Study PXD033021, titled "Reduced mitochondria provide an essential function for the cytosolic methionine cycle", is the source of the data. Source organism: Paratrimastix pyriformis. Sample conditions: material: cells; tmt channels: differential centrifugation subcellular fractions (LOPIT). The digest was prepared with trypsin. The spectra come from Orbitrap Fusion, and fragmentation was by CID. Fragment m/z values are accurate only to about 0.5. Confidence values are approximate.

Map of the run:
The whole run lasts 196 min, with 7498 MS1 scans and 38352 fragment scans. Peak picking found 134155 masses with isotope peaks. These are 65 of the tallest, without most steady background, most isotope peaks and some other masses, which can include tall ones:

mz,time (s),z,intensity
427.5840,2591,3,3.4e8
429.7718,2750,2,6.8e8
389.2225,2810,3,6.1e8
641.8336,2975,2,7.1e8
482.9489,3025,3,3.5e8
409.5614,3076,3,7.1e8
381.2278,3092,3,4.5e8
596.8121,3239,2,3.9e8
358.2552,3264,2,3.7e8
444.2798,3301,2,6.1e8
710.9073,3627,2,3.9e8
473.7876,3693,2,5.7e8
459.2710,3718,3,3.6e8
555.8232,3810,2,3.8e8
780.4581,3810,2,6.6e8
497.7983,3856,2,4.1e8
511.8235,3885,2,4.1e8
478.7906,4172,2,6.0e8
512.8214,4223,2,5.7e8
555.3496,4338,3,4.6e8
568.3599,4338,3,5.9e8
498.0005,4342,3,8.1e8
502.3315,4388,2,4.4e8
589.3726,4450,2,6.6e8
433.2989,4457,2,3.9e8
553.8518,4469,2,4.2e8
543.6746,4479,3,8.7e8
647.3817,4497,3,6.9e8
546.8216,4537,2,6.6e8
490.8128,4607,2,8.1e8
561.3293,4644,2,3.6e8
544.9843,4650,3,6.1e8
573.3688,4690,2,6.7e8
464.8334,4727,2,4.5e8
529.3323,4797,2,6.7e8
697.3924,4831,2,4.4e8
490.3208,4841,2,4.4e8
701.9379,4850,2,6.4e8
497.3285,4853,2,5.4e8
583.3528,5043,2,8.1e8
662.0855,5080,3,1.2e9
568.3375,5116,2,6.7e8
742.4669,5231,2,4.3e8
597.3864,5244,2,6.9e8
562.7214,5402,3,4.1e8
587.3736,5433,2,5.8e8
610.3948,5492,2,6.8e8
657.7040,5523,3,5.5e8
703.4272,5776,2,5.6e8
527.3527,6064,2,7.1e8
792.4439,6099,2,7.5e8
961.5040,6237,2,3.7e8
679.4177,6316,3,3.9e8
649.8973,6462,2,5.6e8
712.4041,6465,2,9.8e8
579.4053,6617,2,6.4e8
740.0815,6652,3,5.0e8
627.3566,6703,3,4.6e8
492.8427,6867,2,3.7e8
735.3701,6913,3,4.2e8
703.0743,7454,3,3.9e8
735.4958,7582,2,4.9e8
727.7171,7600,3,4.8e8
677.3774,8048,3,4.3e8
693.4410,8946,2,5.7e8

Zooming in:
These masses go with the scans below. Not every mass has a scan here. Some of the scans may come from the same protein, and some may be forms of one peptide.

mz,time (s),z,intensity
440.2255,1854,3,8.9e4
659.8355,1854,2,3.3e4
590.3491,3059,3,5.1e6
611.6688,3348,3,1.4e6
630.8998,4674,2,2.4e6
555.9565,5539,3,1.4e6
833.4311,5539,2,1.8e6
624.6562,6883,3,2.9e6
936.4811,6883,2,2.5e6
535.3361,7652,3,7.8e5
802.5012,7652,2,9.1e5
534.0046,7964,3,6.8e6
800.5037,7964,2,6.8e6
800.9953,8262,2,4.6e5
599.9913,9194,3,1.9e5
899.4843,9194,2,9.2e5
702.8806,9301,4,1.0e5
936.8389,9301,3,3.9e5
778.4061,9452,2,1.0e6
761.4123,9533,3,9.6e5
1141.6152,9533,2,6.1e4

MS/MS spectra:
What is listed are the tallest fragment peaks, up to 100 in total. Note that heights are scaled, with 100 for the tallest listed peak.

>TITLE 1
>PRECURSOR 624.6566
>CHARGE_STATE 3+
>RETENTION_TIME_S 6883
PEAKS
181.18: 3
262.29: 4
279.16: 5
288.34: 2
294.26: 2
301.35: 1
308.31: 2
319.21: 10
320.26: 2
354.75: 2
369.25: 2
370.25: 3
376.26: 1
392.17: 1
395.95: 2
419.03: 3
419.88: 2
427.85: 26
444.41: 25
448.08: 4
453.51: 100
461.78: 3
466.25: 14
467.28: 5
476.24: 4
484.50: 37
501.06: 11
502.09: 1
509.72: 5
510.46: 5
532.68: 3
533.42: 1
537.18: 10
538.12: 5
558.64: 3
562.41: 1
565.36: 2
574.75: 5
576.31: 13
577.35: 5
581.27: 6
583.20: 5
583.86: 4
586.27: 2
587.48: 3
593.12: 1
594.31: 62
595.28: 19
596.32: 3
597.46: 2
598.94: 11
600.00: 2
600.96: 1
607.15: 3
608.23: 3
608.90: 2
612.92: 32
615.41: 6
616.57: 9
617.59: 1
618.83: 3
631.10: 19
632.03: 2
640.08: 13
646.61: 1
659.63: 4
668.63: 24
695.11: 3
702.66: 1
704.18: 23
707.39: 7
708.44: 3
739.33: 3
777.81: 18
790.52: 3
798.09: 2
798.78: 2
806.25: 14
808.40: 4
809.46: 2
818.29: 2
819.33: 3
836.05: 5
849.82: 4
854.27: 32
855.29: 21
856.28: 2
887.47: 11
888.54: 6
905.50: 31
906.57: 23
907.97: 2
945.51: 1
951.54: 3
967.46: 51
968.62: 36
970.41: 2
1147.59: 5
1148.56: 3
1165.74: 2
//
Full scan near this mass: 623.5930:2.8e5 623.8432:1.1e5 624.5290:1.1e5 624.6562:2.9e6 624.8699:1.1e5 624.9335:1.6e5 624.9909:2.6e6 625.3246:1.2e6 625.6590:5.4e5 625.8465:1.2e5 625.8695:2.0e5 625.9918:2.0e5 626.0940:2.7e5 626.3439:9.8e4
What each peak is: 262.29: y2 +SR | 319.21: y3 +G | 466.25: y4 +F | 537.18: y5 +A | 594.31: y6 +G | 707.39: y7 +I | 808.40: y8 +T | 905.50: y9 +P | 453.51: y9^2 | 509.72: y10^2 +L | 576.31: b3 +[TMT6plex]-M[Oxidation]AQ | 739.33: b4 +Y | 854.27: b5 +D | 427.85: b5^2 | 967.46: b6 +L | 484.50: b6^2 | 640.08: b9^2 +PTI | 668.63: b10^2 +G | 777.81: b12^2 +AF | 806.25: b13^2 +G | 887.47: y9-H2O | 444.41: y9-H2O^2 | 1147.59: b8-H2O | 631.10: b9-H2O^2 | 704.18: b11^2 or y13-H2O^2 | 467.28: y4 13C | 538.12: y5 13C | 595.28: y6 13C | 708.44: y7 13C | 809.46: y8 13C | 855.29: b5 13C | 888.54: y9-H2O 13C | 906.57: y9 13C | 968.62: b6 13C
First choice: [TMT6plex]-M[Oxidation]AQYDLPTIGAFGSR (99%)

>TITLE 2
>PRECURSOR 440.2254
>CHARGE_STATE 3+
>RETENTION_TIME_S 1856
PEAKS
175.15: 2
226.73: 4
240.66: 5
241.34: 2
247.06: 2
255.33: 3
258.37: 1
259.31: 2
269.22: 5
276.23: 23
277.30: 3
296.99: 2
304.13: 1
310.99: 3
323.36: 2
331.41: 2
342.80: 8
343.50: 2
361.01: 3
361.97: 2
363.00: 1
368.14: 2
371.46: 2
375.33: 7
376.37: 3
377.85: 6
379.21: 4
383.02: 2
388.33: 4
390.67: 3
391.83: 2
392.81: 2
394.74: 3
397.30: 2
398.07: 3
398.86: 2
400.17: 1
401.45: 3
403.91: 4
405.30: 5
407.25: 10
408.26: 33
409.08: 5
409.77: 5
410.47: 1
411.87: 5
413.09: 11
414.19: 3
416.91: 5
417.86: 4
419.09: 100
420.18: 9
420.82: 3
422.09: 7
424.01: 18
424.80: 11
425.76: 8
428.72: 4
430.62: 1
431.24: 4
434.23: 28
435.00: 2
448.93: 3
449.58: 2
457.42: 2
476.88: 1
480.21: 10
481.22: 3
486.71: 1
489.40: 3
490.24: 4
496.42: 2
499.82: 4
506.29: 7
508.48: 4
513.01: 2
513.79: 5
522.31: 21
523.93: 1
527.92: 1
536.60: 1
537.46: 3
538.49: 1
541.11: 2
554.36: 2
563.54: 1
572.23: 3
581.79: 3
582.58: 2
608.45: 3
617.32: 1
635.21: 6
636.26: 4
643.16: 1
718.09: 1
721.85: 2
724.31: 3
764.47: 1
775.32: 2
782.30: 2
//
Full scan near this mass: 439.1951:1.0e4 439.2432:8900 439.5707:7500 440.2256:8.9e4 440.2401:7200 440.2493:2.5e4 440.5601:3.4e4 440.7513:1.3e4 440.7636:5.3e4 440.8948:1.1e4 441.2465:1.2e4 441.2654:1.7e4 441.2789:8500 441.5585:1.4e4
What each peak is: 276.23: y2 +TR | 405.30: y3 +E | 506.29: y4 +T | 635.21: y5 +E | 480.21: b2 +[TMT6plex]-LH | 537.46: b3 +G | 342.80: b4^2 +M[Oxidation] | 407.25: b5^2 +E | 522.31: b7^2 +TE | 434.23: p-H2O^3 | 481.22: b2 13C | 538.49: b3 13C
First choice: [TMT6plex]-LHGM[Oxidation]ETETR (99%)

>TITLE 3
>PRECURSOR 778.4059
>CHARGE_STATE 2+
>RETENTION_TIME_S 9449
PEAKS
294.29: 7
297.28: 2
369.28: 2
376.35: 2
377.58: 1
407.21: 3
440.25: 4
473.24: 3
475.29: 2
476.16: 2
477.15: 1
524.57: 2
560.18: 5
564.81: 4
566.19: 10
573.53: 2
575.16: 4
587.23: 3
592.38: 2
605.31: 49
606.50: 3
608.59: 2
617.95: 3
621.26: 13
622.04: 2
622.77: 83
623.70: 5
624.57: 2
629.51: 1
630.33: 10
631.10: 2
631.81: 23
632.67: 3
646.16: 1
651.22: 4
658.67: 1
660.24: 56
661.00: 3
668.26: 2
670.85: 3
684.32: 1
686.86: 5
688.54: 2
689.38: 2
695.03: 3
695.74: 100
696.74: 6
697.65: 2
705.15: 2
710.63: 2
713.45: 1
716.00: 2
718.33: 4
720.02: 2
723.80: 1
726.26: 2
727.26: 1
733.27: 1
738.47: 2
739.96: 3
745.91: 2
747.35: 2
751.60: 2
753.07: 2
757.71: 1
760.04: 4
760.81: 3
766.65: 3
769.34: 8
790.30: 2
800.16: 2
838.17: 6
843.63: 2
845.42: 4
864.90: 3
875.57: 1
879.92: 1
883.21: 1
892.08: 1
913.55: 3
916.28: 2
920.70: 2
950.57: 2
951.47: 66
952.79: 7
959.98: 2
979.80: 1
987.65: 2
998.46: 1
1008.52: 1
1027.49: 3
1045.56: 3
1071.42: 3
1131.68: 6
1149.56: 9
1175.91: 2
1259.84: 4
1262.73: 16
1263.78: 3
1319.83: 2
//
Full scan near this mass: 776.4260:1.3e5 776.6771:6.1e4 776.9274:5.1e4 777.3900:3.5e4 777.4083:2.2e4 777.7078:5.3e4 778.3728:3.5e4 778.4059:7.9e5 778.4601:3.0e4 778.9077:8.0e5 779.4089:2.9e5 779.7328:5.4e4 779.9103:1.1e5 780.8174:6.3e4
What each peak is: 294.29: y3 +GAF | 407.21: y4 +I | 605.31: y6 +PT | 718.33: y7 +L | 560.18: b3 +[TMT6plex]-MAQ | 951.47: b6 +YDL | 1149.56: b8 +PT | 1262.73: b9 +I | 1319.83: b10 +G | 587.23: y6-H2O | 1131.68: b8-H2O | 606.50: y6 13C | 1263.78: b9 13C
First choice: [TMT6plex]-MAQYDLPTIGAF (99%)

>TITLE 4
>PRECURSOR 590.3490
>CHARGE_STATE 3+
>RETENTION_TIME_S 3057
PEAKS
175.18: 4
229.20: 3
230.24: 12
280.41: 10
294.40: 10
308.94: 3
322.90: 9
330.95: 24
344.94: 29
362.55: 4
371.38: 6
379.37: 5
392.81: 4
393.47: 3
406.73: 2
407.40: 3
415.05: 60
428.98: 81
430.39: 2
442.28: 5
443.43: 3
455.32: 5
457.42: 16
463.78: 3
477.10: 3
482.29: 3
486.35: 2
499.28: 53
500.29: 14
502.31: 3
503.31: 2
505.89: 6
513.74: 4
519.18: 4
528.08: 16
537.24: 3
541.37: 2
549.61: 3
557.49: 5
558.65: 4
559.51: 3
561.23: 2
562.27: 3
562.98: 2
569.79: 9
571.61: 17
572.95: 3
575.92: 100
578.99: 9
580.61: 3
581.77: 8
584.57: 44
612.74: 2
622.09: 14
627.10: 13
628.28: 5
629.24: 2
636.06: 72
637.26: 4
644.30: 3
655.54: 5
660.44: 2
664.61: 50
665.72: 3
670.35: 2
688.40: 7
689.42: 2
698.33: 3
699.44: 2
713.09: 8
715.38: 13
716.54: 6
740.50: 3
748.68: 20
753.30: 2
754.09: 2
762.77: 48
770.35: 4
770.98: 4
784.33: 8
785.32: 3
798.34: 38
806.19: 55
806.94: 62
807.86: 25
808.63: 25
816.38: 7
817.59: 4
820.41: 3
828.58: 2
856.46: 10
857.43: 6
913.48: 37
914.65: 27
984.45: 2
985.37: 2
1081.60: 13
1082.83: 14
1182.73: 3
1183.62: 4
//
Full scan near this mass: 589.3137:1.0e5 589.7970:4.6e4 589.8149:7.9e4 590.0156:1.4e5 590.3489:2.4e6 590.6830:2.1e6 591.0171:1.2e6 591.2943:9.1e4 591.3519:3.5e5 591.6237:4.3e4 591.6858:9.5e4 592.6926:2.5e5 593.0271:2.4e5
What each peak is: 175.18: y1 +R | 442.28: y4 +PVA | 499.28: y5 +G | 715.38: y7 +SQ[Deamidated] | 816.38: y8 +T | 913.48: y9 +P | 457.42: y9^2 | 984.45: y10 +A | 1081.60: y11 +P | 541.37: y11^2 | 1182.73: y12 +T | 294.40: b1^2 +[TMT6plex]-K[TMT6plex] | 688.40: b2 +T | 856.46: b4 +PA | 428.98: b4^2 | 528.08: b6^2 +PT | 571.61: b7^2 +S | 636.06: b8^2 +Q[Deamidated] | 664.61: b9^2 +G | 713.09: b10^2 +P | 762.77: b11^2 +V | 798.34: b12^2 +A | 627.10: b8-H2O^2 | 660.44: a2 | 344.94: b2^2 or y3 | 584.57: p-H2O^3 | 500.29: y5 13C | 689.42: b2 13C | 716.54: y7 13C | 857.43: b4 13C | 914.65: y9 13C
First choice: [TMT6plex]-K[TMT6plex]TPAPTSQ[Deamidated]GPVAR (98%)

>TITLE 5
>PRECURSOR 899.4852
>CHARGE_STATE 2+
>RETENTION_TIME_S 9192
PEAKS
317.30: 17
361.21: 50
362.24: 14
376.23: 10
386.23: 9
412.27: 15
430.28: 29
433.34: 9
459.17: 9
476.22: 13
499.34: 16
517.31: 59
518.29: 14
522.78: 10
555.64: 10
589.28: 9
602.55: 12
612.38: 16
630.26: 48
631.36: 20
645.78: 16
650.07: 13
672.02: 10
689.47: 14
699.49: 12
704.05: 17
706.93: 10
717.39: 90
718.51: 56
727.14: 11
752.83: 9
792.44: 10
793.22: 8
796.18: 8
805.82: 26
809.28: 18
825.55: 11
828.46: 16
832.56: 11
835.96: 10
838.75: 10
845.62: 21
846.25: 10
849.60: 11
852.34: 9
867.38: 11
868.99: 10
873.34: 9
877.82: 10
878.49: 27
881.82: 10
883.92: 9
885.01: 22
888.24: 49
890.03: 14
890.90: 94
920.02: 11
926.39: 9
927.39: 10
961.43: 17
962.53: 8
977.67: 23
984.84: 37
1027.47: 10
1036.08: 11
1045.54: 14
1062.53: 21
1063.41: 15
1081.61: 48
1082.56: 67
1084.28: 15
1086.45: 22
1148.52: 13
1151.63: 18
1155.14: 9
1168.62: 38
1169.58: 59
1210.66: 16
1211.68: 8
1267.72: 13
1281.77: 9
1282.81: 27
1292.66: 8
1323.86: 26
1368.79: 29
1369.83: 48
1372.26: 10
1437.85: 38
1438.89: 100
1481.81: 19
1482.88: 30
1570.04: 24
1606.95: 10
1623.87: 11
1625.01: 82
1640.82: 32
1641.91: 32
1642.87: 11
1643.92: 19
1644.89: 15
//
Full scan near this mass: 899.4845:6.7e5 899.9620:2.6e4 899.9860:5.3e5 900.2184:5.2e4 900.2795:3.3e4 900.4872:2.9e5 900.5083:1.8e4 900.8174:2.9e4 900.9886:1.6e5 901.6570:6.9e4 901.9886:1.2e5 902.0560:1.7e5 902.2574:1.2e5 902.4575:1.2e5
What each peak is: 361.21: y3 +ADR | 476.22: y4 +D | 589.28: y5 +L | 1081.61: y9 | 1168.62: y10 +S | 1281.77: y11 +L | 1368.79: y12 +S | 1481.81: y13 +L | 317.30: b1 +[TMT6plex]-S | 430.28: b2 +L | 517.31: b3 +S | 630.26: b4 +L | 717.39: b5 +S | 1437.85: b11 | 1623.87: b13 +AD | 412.27: b2-H2O | 499.34: b3-H2O | 612.38: b4-H2O | 699.49: b5-H2O | 689.47: a5 | 890.90: p-H2O^2 | 362.24: y3 13C | 518.29: b3 13C | 631.36: b4 13C
First choice: [TMT6plex]-SLSLSPFTFLDADR (99%)

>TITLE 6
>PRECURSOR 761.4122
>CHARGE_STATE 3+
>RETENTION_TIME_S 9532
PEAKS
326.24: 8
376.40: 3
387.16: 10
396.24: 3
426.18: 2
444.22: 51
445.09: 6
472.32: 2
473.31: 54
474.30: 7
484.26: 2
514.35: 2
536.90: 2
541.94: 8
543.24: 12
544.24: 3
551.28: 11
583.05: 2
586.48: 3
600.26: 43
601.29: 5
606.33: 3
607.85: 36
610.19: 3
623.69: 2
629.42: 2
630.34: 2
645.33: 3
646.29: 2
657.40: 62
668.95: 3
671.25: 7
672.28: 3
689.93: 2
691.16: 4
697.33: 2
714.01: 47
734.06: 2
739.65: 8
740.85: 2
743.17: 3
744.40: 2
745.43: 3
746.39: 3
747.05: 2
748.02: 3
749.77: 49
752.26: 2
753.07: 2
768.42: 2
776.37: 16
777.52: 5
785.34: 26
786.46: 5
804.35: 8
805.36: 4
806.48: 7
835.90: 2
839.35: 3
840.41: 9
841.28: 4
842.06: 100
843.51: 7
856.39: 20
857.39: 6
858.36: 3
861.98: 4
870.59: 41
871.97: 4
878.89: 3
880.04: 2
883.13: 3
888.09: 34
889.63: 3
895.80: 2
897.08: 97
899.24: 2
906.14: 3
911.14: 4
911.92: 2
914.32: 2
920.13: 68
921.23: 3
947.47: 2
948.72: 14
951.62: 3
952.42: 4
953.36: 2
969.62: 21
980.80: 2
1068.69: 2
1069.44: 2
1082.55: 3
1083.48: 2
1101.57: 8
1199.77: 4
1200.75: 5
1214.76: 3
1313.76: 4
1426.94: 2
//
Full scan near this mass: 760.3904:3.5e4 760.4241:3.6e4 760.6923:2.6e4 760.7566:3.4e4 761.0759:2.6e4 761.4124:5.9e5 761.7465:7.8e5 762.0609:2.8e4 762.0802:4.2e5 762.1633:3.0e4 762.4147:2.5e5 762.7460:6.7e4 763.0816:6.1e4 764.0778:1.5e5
What each peak is: 387.16: y3 +PDR | 444.22: y4 +G | 543.24: y5 +V | 600.26: y6 +G | 671.25: y7 +A | 785.34: y8 +N | 856.39: y9 +A | 645.33: b4 | 776.37: b5 +M | 1101.57: b8 +PID | 551.28: b8^2 | 607.85: b9^2 +L | 1313.76: b10 +V | 657.40: b10^2 | 714.01: b11^2 +I | 749.77: b12^2 +A | 806.48: b13^2 +N | 842.06: b14^2 +A | 870.59: b15^2 +G | 920.13: b16^2 +V | 948.72: b17^2 +G | 839.35: y9-NH3 | 969.62: y10 or b7-NH3 | 445.09: y4 13C | 544.24: y5 13C | 601.29: y6 13C | 672.28: y7 13C | 777.52: b5 13C | 786.46: y8 13C | 857.39: y9 13C
First choice: [TMT6plex]-VNAMMPIDLVIANAGVGPDR (99%)

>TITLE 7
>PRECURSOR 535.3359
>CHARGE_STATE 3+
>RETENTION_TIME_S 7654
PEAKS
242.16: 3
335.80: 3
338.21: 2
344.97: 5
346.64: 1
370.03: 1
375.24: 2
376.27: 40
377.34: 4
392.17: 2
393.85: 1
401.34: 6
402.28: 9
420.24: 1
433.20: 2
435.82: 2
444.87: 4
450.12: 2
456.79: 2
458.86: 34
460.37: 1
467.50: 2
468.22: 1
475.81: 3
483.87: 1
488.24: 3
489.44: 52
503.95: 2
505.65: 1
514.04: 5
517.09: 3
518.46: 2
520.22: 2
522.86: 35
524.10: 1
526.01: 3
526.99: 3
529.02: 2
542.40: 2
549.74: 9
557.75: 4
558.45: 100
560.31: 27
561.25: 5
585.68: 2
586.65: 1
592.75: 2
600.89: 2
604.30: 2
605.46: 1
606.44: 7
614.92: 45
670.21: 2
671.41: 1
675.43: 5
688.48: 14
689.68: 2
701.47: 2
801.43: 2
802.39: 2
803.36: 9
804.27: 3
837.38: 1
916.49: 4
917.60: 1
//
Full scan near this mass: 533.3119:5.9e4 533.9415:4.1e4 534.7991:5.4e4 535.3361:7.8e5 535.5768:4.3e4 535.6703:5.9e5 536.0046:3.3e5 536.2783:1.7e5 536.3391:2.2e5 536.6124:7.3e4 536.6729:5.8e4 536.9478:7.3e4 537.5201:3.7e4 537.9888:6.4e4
What each peak is: 376.27: y1 +K[TMT6plex] | 489.44: y2 +L | 560.31: y3 +A | 688.48: y4 +Q | 401.34: y5^2 +L | 604.30: b3 +[TMT6plex]-W[Trp->Kynurenin]LA | 675.43: b4 +A | 803.36: b5 +Q | 402.28: b5^2 | 916.49: b6 +L | 458.86: b6^2 | 522.86: b7^2 +Q | 558.45: b8^2 +A | 614.92: b9^2 +L | 549.74: b8-H2O^2 or b8-NH3^2 | 377.34: y1 13C | 561.25: y3 13C | 605.46: b3 13C | 689.68: y4 13C | 804.27: b5 13C | 917.60: b6 13C
First choice: [TMT6plex]-W[Trp->Kynurenin]LAAQLQALK[TMT6plex] (90%)

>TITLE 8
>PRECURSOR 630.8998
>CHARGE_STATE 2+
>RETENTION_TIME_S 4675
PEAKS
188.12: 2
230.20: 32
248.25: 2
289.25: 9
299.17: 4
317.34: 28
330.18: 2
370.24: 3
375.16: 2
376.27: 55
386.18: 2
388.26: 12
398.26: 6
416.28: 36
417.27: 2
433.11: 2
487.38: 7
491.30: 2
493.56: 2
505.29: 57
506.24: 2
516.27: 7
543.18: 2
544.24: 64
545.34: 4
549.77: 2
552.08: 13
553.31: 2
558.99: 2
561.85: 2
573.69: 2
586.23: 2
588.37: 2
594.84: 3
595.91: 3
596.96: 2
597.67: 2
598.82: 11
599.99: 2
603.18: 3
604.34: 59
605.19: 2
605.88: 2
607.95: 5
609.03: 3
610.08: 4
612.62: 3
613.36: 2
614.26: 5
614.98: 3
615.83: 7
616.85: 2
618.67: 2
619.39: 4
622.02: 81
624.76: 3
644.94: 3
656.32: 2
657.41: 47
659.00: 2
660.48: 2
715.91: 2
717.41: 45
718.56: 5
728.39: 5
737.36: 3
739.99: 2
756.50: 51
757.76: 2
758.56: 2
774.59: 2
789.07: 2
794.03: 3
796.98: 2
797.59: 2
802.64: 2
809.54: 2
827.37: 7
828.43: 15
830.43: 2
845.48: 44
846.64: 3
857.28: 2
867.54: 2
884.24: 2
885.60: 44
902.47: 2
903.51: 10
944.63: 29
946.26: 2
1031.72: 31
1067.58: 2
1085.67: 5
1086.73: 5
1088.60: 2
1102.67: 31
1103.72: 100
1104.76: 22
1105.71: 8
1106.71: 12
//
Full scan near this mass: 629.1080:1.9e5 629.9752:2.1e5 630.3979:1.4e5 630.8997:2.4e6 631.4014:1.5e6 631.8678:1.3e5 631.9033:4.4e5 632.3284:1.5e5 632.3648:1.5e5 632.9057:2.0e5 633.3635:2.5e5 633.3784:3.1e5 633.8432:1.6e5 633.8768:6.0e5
What each peak is: 376.27: y1 +K[TMT6plex] | 505.29: y2 +E | 604.34: y3 +V | 717.41: y4 +L | 845.48: y5 +Q | 944.63: y6 +V | 317.34: b1 +[TMT6plex]-S | 416.28: b2 +V | 544.24: b3 +Q | 657.41: b4 +L | 756.50: b5 +V | 885.60: b6 +E | 487.38: y2-H2O | 828.43: y5-NH3 | 398.26: b2-H2O | 867.54: b6-H2O | 289.25: a1 | 388.26: a2 | 516.27: a3 | 622.02: p-H2O^2 | 417.27: b2 13C | 506.24: y2 13C | 545.34: b3 13C | 605.19: y3 13C | 718.56: y4 13C | 846.64: y5 13C
First choice: [TMT6plex]-SVQLVEK[TMT6plex] (99%)

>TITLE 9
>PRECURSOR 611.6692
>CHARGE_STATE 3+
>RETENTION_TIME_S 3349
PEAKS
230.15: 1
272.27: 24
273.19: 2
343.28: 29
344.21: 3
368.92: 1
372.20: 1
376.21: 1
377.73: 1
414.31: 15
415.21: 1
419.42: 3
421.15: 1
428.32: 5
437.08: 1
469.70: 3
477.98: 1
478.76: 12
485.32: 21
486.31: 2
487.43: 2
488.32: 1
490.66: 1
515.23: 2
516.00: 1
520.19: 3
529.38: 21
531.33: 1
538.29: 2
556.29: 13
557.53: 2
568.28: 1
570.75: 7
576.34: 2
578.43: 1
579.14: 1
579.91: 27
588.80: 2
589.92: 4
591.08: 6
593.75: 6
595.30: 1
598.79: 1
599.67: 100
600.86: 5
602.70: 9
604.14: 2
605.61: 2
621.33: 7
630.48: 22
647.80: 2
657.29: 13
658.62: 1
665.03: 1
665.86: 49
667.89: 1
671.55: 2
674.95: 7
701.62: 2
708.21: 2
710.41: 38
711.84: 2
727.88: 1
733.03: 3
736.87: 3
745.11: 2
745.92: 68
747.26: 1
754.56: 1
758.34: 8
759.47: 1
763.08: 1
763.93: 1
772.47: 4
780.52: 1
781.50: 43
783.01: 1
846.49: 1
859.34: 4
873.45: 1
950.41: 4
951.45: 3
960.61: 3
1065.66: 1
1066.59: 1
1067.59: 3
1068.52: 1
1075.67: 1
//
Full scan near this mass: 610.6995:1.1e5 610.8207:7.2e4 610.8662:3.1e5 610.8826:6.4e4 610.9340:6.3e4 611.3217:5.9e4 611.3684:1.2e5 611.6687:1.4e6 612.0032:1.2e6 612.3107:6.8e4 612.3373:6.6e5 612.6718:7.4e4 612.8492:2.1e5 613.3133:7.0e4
What each peak is: 272.27: y2 +PR | 343.28: y3 +A | 414.31: y4 +A | 485.32: y5 +A | 556.29: y6 +A | 657.29: y7 +T | 758.34: y8 +T | 859.34: y9 +T | 960.61: y10 +T | 772.47: b6 | 588.80: b10^2 | 674.95: b12^2 +TA | 710.41: b13^2 +A | 745.92: b14^2 +A | 781.50: b15^2 +A | 478.76: b8-H2O^2 | 529.38: b9-H2O^2 | 579.91: b10-H2O^2 | 630.48: b11-H2O^2 | 665.86: b12-H2O^2 | 415.21: y4 13C | 486.31: y5 13C | 759.47: y8 13C
First choice: [TMT6plex]-AAPTTTTTTTTAAAAPR (99%)

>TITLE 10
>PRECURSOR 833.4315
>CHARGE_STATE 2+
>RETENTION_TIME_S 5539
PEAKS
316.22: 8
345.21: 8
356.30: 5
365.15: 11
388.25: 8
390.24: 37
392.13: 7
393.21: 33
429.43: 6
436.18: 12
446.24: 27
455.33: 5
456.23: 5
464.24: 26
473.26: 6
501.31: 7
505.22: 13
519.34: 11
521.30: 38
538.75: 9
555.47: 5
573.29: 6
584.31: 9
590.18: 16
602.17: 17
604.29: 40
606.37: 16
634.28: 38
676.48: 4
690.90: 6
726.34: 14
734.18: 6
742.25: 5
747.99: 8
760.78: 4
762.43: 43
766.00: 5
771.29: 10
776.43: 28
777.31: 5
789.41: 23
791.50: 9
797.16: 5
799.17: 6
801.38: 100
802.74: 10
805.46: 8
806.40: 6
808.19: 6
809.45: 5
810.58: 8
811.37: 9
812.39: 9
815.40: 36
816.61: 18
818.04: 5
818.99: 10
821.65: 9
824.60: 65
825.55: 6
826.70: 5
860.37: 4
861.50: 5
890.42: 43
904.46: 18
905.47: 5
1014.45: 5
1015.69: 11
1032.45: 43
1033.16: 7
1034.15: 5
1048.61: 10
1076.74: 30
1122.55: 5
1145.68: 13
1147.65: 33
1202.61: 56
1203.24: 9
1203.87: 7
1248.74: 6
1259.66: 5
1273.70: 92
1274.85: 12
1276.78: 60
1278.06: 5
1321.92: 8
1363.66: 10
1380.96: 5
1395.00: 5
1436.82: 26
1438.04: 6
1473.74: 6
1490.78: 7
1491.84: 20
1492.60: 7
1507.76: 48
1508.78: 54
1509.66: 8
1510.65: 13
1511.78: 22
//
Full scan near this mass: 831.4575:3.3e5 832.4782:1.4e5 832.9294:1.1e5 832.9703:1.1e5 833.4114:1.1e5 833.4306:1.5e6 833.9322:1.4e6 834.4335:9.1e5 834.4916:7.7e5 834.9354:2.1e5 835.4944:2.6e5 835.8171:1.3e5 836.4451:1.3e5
What each peak is: 390.24: y3 +SQR | 519.34: y4 +E | 590.18: y5 +A | 776.43: y6 +W | 904.46: y7 +Q | 1032.45: y8 +Q | 1145.68: y9 +I | 1202.61: y10 +G | 602.17: y10^2 | 1273.70: y11 +A | 393.21: b1 +[TMT6plex]-Y | 464.24: b2 +A | 521.30: b3 +G | 634.28: b4 +I | 762.43: b5 +Q | 890.42: b6 +Q | 1076.74: b7 +W | 1147.65: b8 +A | 1276.78: b9 +E | 1363.66: b10 +S | 1491.84: b11 +Q | 501.31: y4-H2O | 1014.45: y8-H2O | 446.24: b2-H2O | 1259.66: b9-NH3 | 1473.74: b11-H2O | 365.15: a1 | 436.18: a2 | 606.37: a4 | 1048.61: a7 | 1248.74: a9 | 824.60: p-H2O^2 | 777.31: y6 13C | 905.47: y7 13C | 1274.85: y11 13C
First choice: [TMT6plex]-YAGIQQWAESQR (99%)

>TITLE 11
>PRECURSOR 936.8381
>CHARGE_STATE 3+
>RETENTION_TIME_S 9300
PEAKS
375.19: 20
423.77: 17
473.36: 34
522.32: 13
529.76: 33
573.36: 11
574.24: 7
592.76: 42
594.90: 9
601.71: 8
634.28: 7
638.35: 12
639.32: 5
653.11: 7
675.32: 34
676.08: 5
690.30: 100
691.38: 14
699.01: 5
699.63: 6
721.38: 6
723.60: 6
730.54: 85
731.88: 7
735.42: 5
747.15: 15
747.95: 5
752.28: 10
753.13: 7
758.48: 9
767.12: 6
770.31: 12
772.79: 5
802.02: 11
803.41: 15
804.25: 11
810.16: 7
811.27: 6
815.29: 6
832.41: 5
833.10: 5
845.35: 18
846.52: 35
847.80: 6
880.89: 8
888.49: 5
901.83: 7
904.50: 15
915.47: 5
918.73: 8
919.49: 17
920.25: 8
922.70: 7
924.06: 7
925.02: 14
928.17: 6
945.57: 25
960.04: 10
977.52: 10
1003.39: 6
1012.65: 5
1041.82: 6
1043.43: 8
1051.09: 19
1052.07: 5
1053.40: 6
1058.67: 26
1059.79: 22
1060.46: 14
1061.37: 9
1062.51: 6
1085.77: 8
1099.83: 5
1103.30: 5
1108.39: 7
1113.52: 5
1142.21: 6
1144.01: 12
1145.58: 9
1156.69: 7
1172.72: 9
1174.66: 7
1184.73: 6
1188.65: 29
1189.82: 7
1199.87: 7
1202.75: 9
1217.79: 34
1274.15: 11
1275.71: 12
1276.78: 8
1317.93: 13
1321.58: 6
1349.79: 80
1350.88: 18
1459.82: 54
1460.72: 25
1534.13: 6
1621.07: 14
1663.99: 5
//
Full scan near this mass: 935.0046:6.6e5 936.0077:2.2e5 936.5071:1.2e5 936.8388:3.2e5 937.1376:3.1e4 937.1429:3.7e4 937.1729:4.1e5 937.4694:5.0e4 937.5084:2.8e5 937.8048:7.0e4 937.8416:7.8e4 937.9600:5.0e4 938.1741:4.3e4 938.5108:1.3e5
What each peak is: 375.19: y3 +LSR | 522.32: y4 +F | 690.30: y6 +PA | 803.41: y7 +L | 977.52: y9 +SS | 1188.65: y11 +PN | 594.90: y11^2 | 1275.71: y12 +S | 638.35: y12^2 | 1459.82: y14 +PS | 730.54: y14^2 | 1663.99: y16 +GF | 832.41: y16^2 | 634.28: b4 | 846.52: b6 +IV | 423.77: b6^2 | 945.57: b7 +V | 473.36: b7^2 | 1058.67: b8 +L | 529.76: b8^2 | 1145.58: b9 +S | 1202.75: b10 +G | 1349.79: b11 +F | 675.32: b11^2 | 960.04: b17^2 | 1060.46: b19^2 +SL | 1217.79: b22^2 +PAF | 1274.15: b23^2 +L | 1317.93: b24^2 +S | 1184.73: b10-H2O | 758.48: b13-H2O^2 | 802.02: b14-H2O^2 | 1051.09: b19-H2O^2 | 1174.66: a10 | 691.38: y6 13C | 1059.79: b8 13C | 1189.82: y11 13C | 1276.78: y12 13C | 1350.88: b11 13C | 1460.72: y14 13C
First choice: [TMT6plex]-STSEIVVLSGFPSSPNSSLPAFLSR (99%)

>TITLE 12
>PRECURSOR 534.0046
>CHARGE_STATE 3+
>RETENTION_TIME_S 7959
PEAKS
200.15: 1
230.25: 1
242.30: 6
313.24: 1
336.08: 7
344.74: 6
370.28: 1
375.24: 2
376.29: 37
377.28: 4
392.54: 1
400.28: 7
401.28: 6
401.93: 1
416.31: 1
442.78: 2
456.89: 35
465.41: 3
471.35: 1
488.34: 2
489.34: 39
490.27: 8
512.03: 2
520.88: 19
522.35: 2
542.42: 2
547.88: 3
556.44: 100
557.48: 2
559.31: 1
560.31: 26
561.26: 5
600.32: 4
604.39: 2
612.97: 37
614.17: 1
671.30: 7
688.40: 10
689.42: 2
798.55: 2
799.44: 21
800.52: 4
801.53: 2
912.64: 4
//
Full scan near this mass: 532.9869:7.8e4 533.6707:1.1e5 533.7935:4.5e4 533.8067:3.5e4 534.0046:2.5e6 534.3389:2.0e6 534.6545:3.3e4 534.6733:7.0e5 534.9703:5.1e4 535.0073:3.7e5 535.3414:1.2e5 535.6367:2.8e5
Compared with scan 7, the neutral mass is about 3.99 Da lighter. The peaks in common include that scan's y1, y2, y3 and y4. Shifted by that mass, divided by the ion's charge: scan 7's b3 to 600.32, b5 to 799.44, b5^2 to 400.28, b6 to 912.64, b6^2 to 456.89.
What each peak is: 376.29: y1 +K[TMT6plex] | 489.34: y2 +L | 560.31: y3 +A | 688.40: y4 +Q | 344.74: y4^2 | 465.41: y6^2 +QL | 600.32: b3 +[TMT6plex]-WLA | 799.44: b5 +AQ | 400.28: b5^2 | 912.64: b6 +L | 456.89: b6^2 | 520.88: b7^2 +Q | 556.44: b8^2 +A | 612.97: b9^2 +L | 377.28: y1 13C | 490.27: y2 13C | 561.26: y3 13C | 689.42: y4 13C | 800.52: b5 13C
First choice: [TMT6plex]-WLAAQLQALK[TMT6plex] (99%)

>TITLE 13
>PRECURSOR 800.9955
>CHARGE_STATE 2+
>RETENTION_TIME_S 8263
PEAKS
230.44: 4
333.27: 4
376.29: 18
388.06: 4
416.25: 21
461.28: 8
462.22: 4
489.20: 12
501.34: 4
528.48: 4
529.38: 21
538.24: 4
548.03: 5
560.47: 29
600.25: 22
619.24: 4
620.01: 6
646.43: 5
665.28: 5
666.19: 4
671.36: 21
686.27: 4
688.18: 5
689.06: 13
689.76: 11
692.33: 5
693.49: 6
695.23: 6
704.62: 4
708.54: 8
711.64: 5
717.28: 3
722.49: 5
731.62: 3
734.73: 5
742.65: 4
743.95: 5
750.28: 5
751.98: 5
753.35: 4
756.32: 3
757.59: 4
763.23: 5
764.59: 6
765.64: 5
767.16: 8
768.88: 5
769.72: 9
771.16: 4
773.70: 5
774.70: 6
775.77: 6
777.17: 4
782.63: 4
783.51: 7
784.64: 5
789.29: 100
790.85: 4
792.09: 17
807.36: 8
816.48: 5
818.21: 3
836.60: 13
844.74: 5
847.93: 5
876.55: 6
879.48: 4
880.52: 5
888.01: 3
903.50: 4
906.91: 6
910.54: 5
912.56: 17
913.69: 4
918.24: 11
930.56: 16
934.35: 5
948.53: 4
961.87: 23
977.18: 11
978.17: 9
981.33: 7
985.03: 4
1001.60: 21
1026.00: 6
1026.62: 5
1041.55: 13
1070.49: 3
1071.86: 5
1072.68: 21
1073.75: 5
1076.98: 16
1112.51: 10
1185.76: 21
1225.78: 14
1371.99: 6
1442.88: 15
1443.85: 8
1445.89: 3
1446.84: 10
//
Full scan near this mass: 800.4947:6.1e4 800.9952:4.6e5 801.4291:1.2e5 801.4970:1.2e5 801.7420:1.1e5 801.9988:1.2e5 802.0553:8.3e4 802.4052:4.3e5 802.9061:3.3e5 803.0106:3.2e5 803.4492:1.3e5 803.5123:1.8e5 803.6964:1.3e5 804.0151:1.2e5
Against scan 12, the neutral mass is about 0.98 Da heavier. Shared peaks include scan 12's b3, b6, y1 and y3.
What each peak is: 376.29: y1 +K[TMT6plex] | 560.47: y3 +AL | 930.56: y6 +QLQ[Deamidated] | 1001.60: y7 +A | 1072.68: y8 +A | 1185.76: y9 +L | 416.25: b1 +[TMT6plex]-W | 529.38: b2 +L | 600.25: b3 +A | 671.36: b4 +A | 912.56: b6 +QL | 1041.55: b7 +Q[Deamidated] | 1112.51: b8 +A | 1225.78: b9 +L | 792.09: p-H2O^2 | 913.69: b6 13C | 1073.75: y8 13C
First choice: [TMT6plex]-WLAAQLQ[Deamidated]ALK[TMT6plex] (85%) / [TMT6plex]-WLAAQ[Deamidated]LQALK[TMT6plex] (15%)

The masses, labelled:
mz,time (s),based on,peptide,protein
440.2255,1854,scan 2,[TMT6plex]-LHGM[Oxidation]ETETR,Meiosis-specific nuclear structural protein 1 (A0ABQ8UR29)
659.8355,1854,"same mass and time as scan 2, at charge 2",[TMT6plex]-LHGM[Oxidation]ETETR,Meiosis-specific nuclear structural protein 1 (A0ABQ8UR29)
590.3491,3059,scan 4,[TMT6plex]-K[TMT6plex]TPAPTSQ[Deamidated]GPVAR,Uncharacterized protein (A0ABQ8U4Z2)
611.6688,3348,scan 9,[TMT6plex]-AAPTTTTTTTTAAAAPR,Meiosis-specific nuclear structural protein 1 (A0ABQ8UR29)
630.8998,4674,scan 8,[TMT6plex]-SVQLVEK[TMT6plex],Meiosis-specific nuclear structural protein 1 (A0ABQ8UR29)
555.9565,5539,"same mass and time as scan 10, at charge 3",[TMT6plex]-YAGIQQWAESQR,BOS complex subunit NCLN (A0ABQ8UQJ0)
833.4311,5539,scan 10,[TMT6plex]-YAGIQQWAESQR,BOS complex subunit NCLN (A0ABQ8UQJ0)
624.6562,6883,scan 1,[TMT6plex]-M[Oxidation]AQYDLPTIGAFGSR,BOS complex subunit NCLN (A0ABQ8UQJ0)
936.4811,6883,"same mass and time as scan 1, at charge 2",[TMT6plex]-M[Oxidation]AQYDLPTIGAFGSR,BOS complex subunit NCLN (A0ABQ8UQJ0)
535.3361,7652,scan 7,[TMT6plex]-W[Trp->Kynurenin]LAAQLQALK[TMT6plex],Uncharacterized protein (A0ABQ8U4Z2)
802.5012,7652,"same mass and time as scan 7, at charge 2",[TMT6plex]-W[Trp->Kynurenin]LAAQLQALK[TMT6plex],Uncharacterized protein (A0ABQ8U4Z2)
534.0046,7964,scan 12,[TMT6plex]-WLAAQLQALK[TMT6plex],Uncharacterized protein (A0ABQ8U4Z2)
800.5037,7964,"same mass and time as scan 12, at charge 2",[TMT6plex]-WLAAQLQALK[TMT6plex],Uncharacterized protein (A0ABQ8U4Z2)
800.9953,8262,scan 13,[TMT6plex]-WLAAQLQ[Deamidated]ALK[TMT6plex] (site uncertain),Uncharacterized protein (A0ABQ8U4Z2)
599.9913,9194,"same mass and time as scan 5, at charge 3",[TMT6plex]-SLSLSPFTFLDADR,BOS complex subunit NCLN (A0ABQ8UQJ0)
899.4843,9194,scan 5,[TMT6plex]-SLSLSPFTFLDADR,BOS complex subunit NCLN (A0ABQ8UQJ0)
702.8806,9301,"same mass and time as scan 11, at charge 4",[TMT6plex]-STSEIVVLSGFPSSPNSSLPAFLSR,BOS complex subunit NCLN (A0ABQ8UQJ0)
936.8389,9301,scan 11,[TMT6plex]-STSEIVVLSGFPSSPNSSLPAFLSR,BOS complex subunit NCLN (A0ABQ8UQJ0)
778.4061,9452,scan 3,[TMT6plex]-MAQYDLPTIGAF,BOS complex subunit NCLN (A0ABQ8UQJ0)
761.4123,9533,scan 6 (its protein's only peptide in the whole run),[TMT6plex]-VNAMMPIDLVIANAGVGPDR,SDR family oxidoreductase (A0ABQ8UHW3) (rests on one peptide)
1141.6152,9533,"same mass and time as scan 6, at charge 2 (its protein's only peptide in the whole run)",[TMT6plex]-VNAMMPIDLVIANAGVGPDR,SDR family oxidoreductase (A0ABQ8UHW3) (rests on one peptide)

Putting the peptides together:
- Scans 1, 3, 5, 10 and 11: 5 peptides of BOS complex subunit NCLN (PAPYR_1996, A0ABQ8UQJ0). These scans cover residues 27-41, 46-59, 234-245 and 341-365 of its 528 residues.
- Scans 2, 8 and 9: 3 peptides of Meiosis-specific nuclear structural protein 1 (PAPYR_3544, A0ABQ8UR29). These scans cover residues 28-36, 96-102 and 518-534 of its 609 residues.
- Scans 4, 7, 12 and 13: 2 peptides of Uncharacterized protein (PAPYR_10869, A0ABQ8U4Z2). These scans cover residues 27-39 and 122-131 of its 210 residues.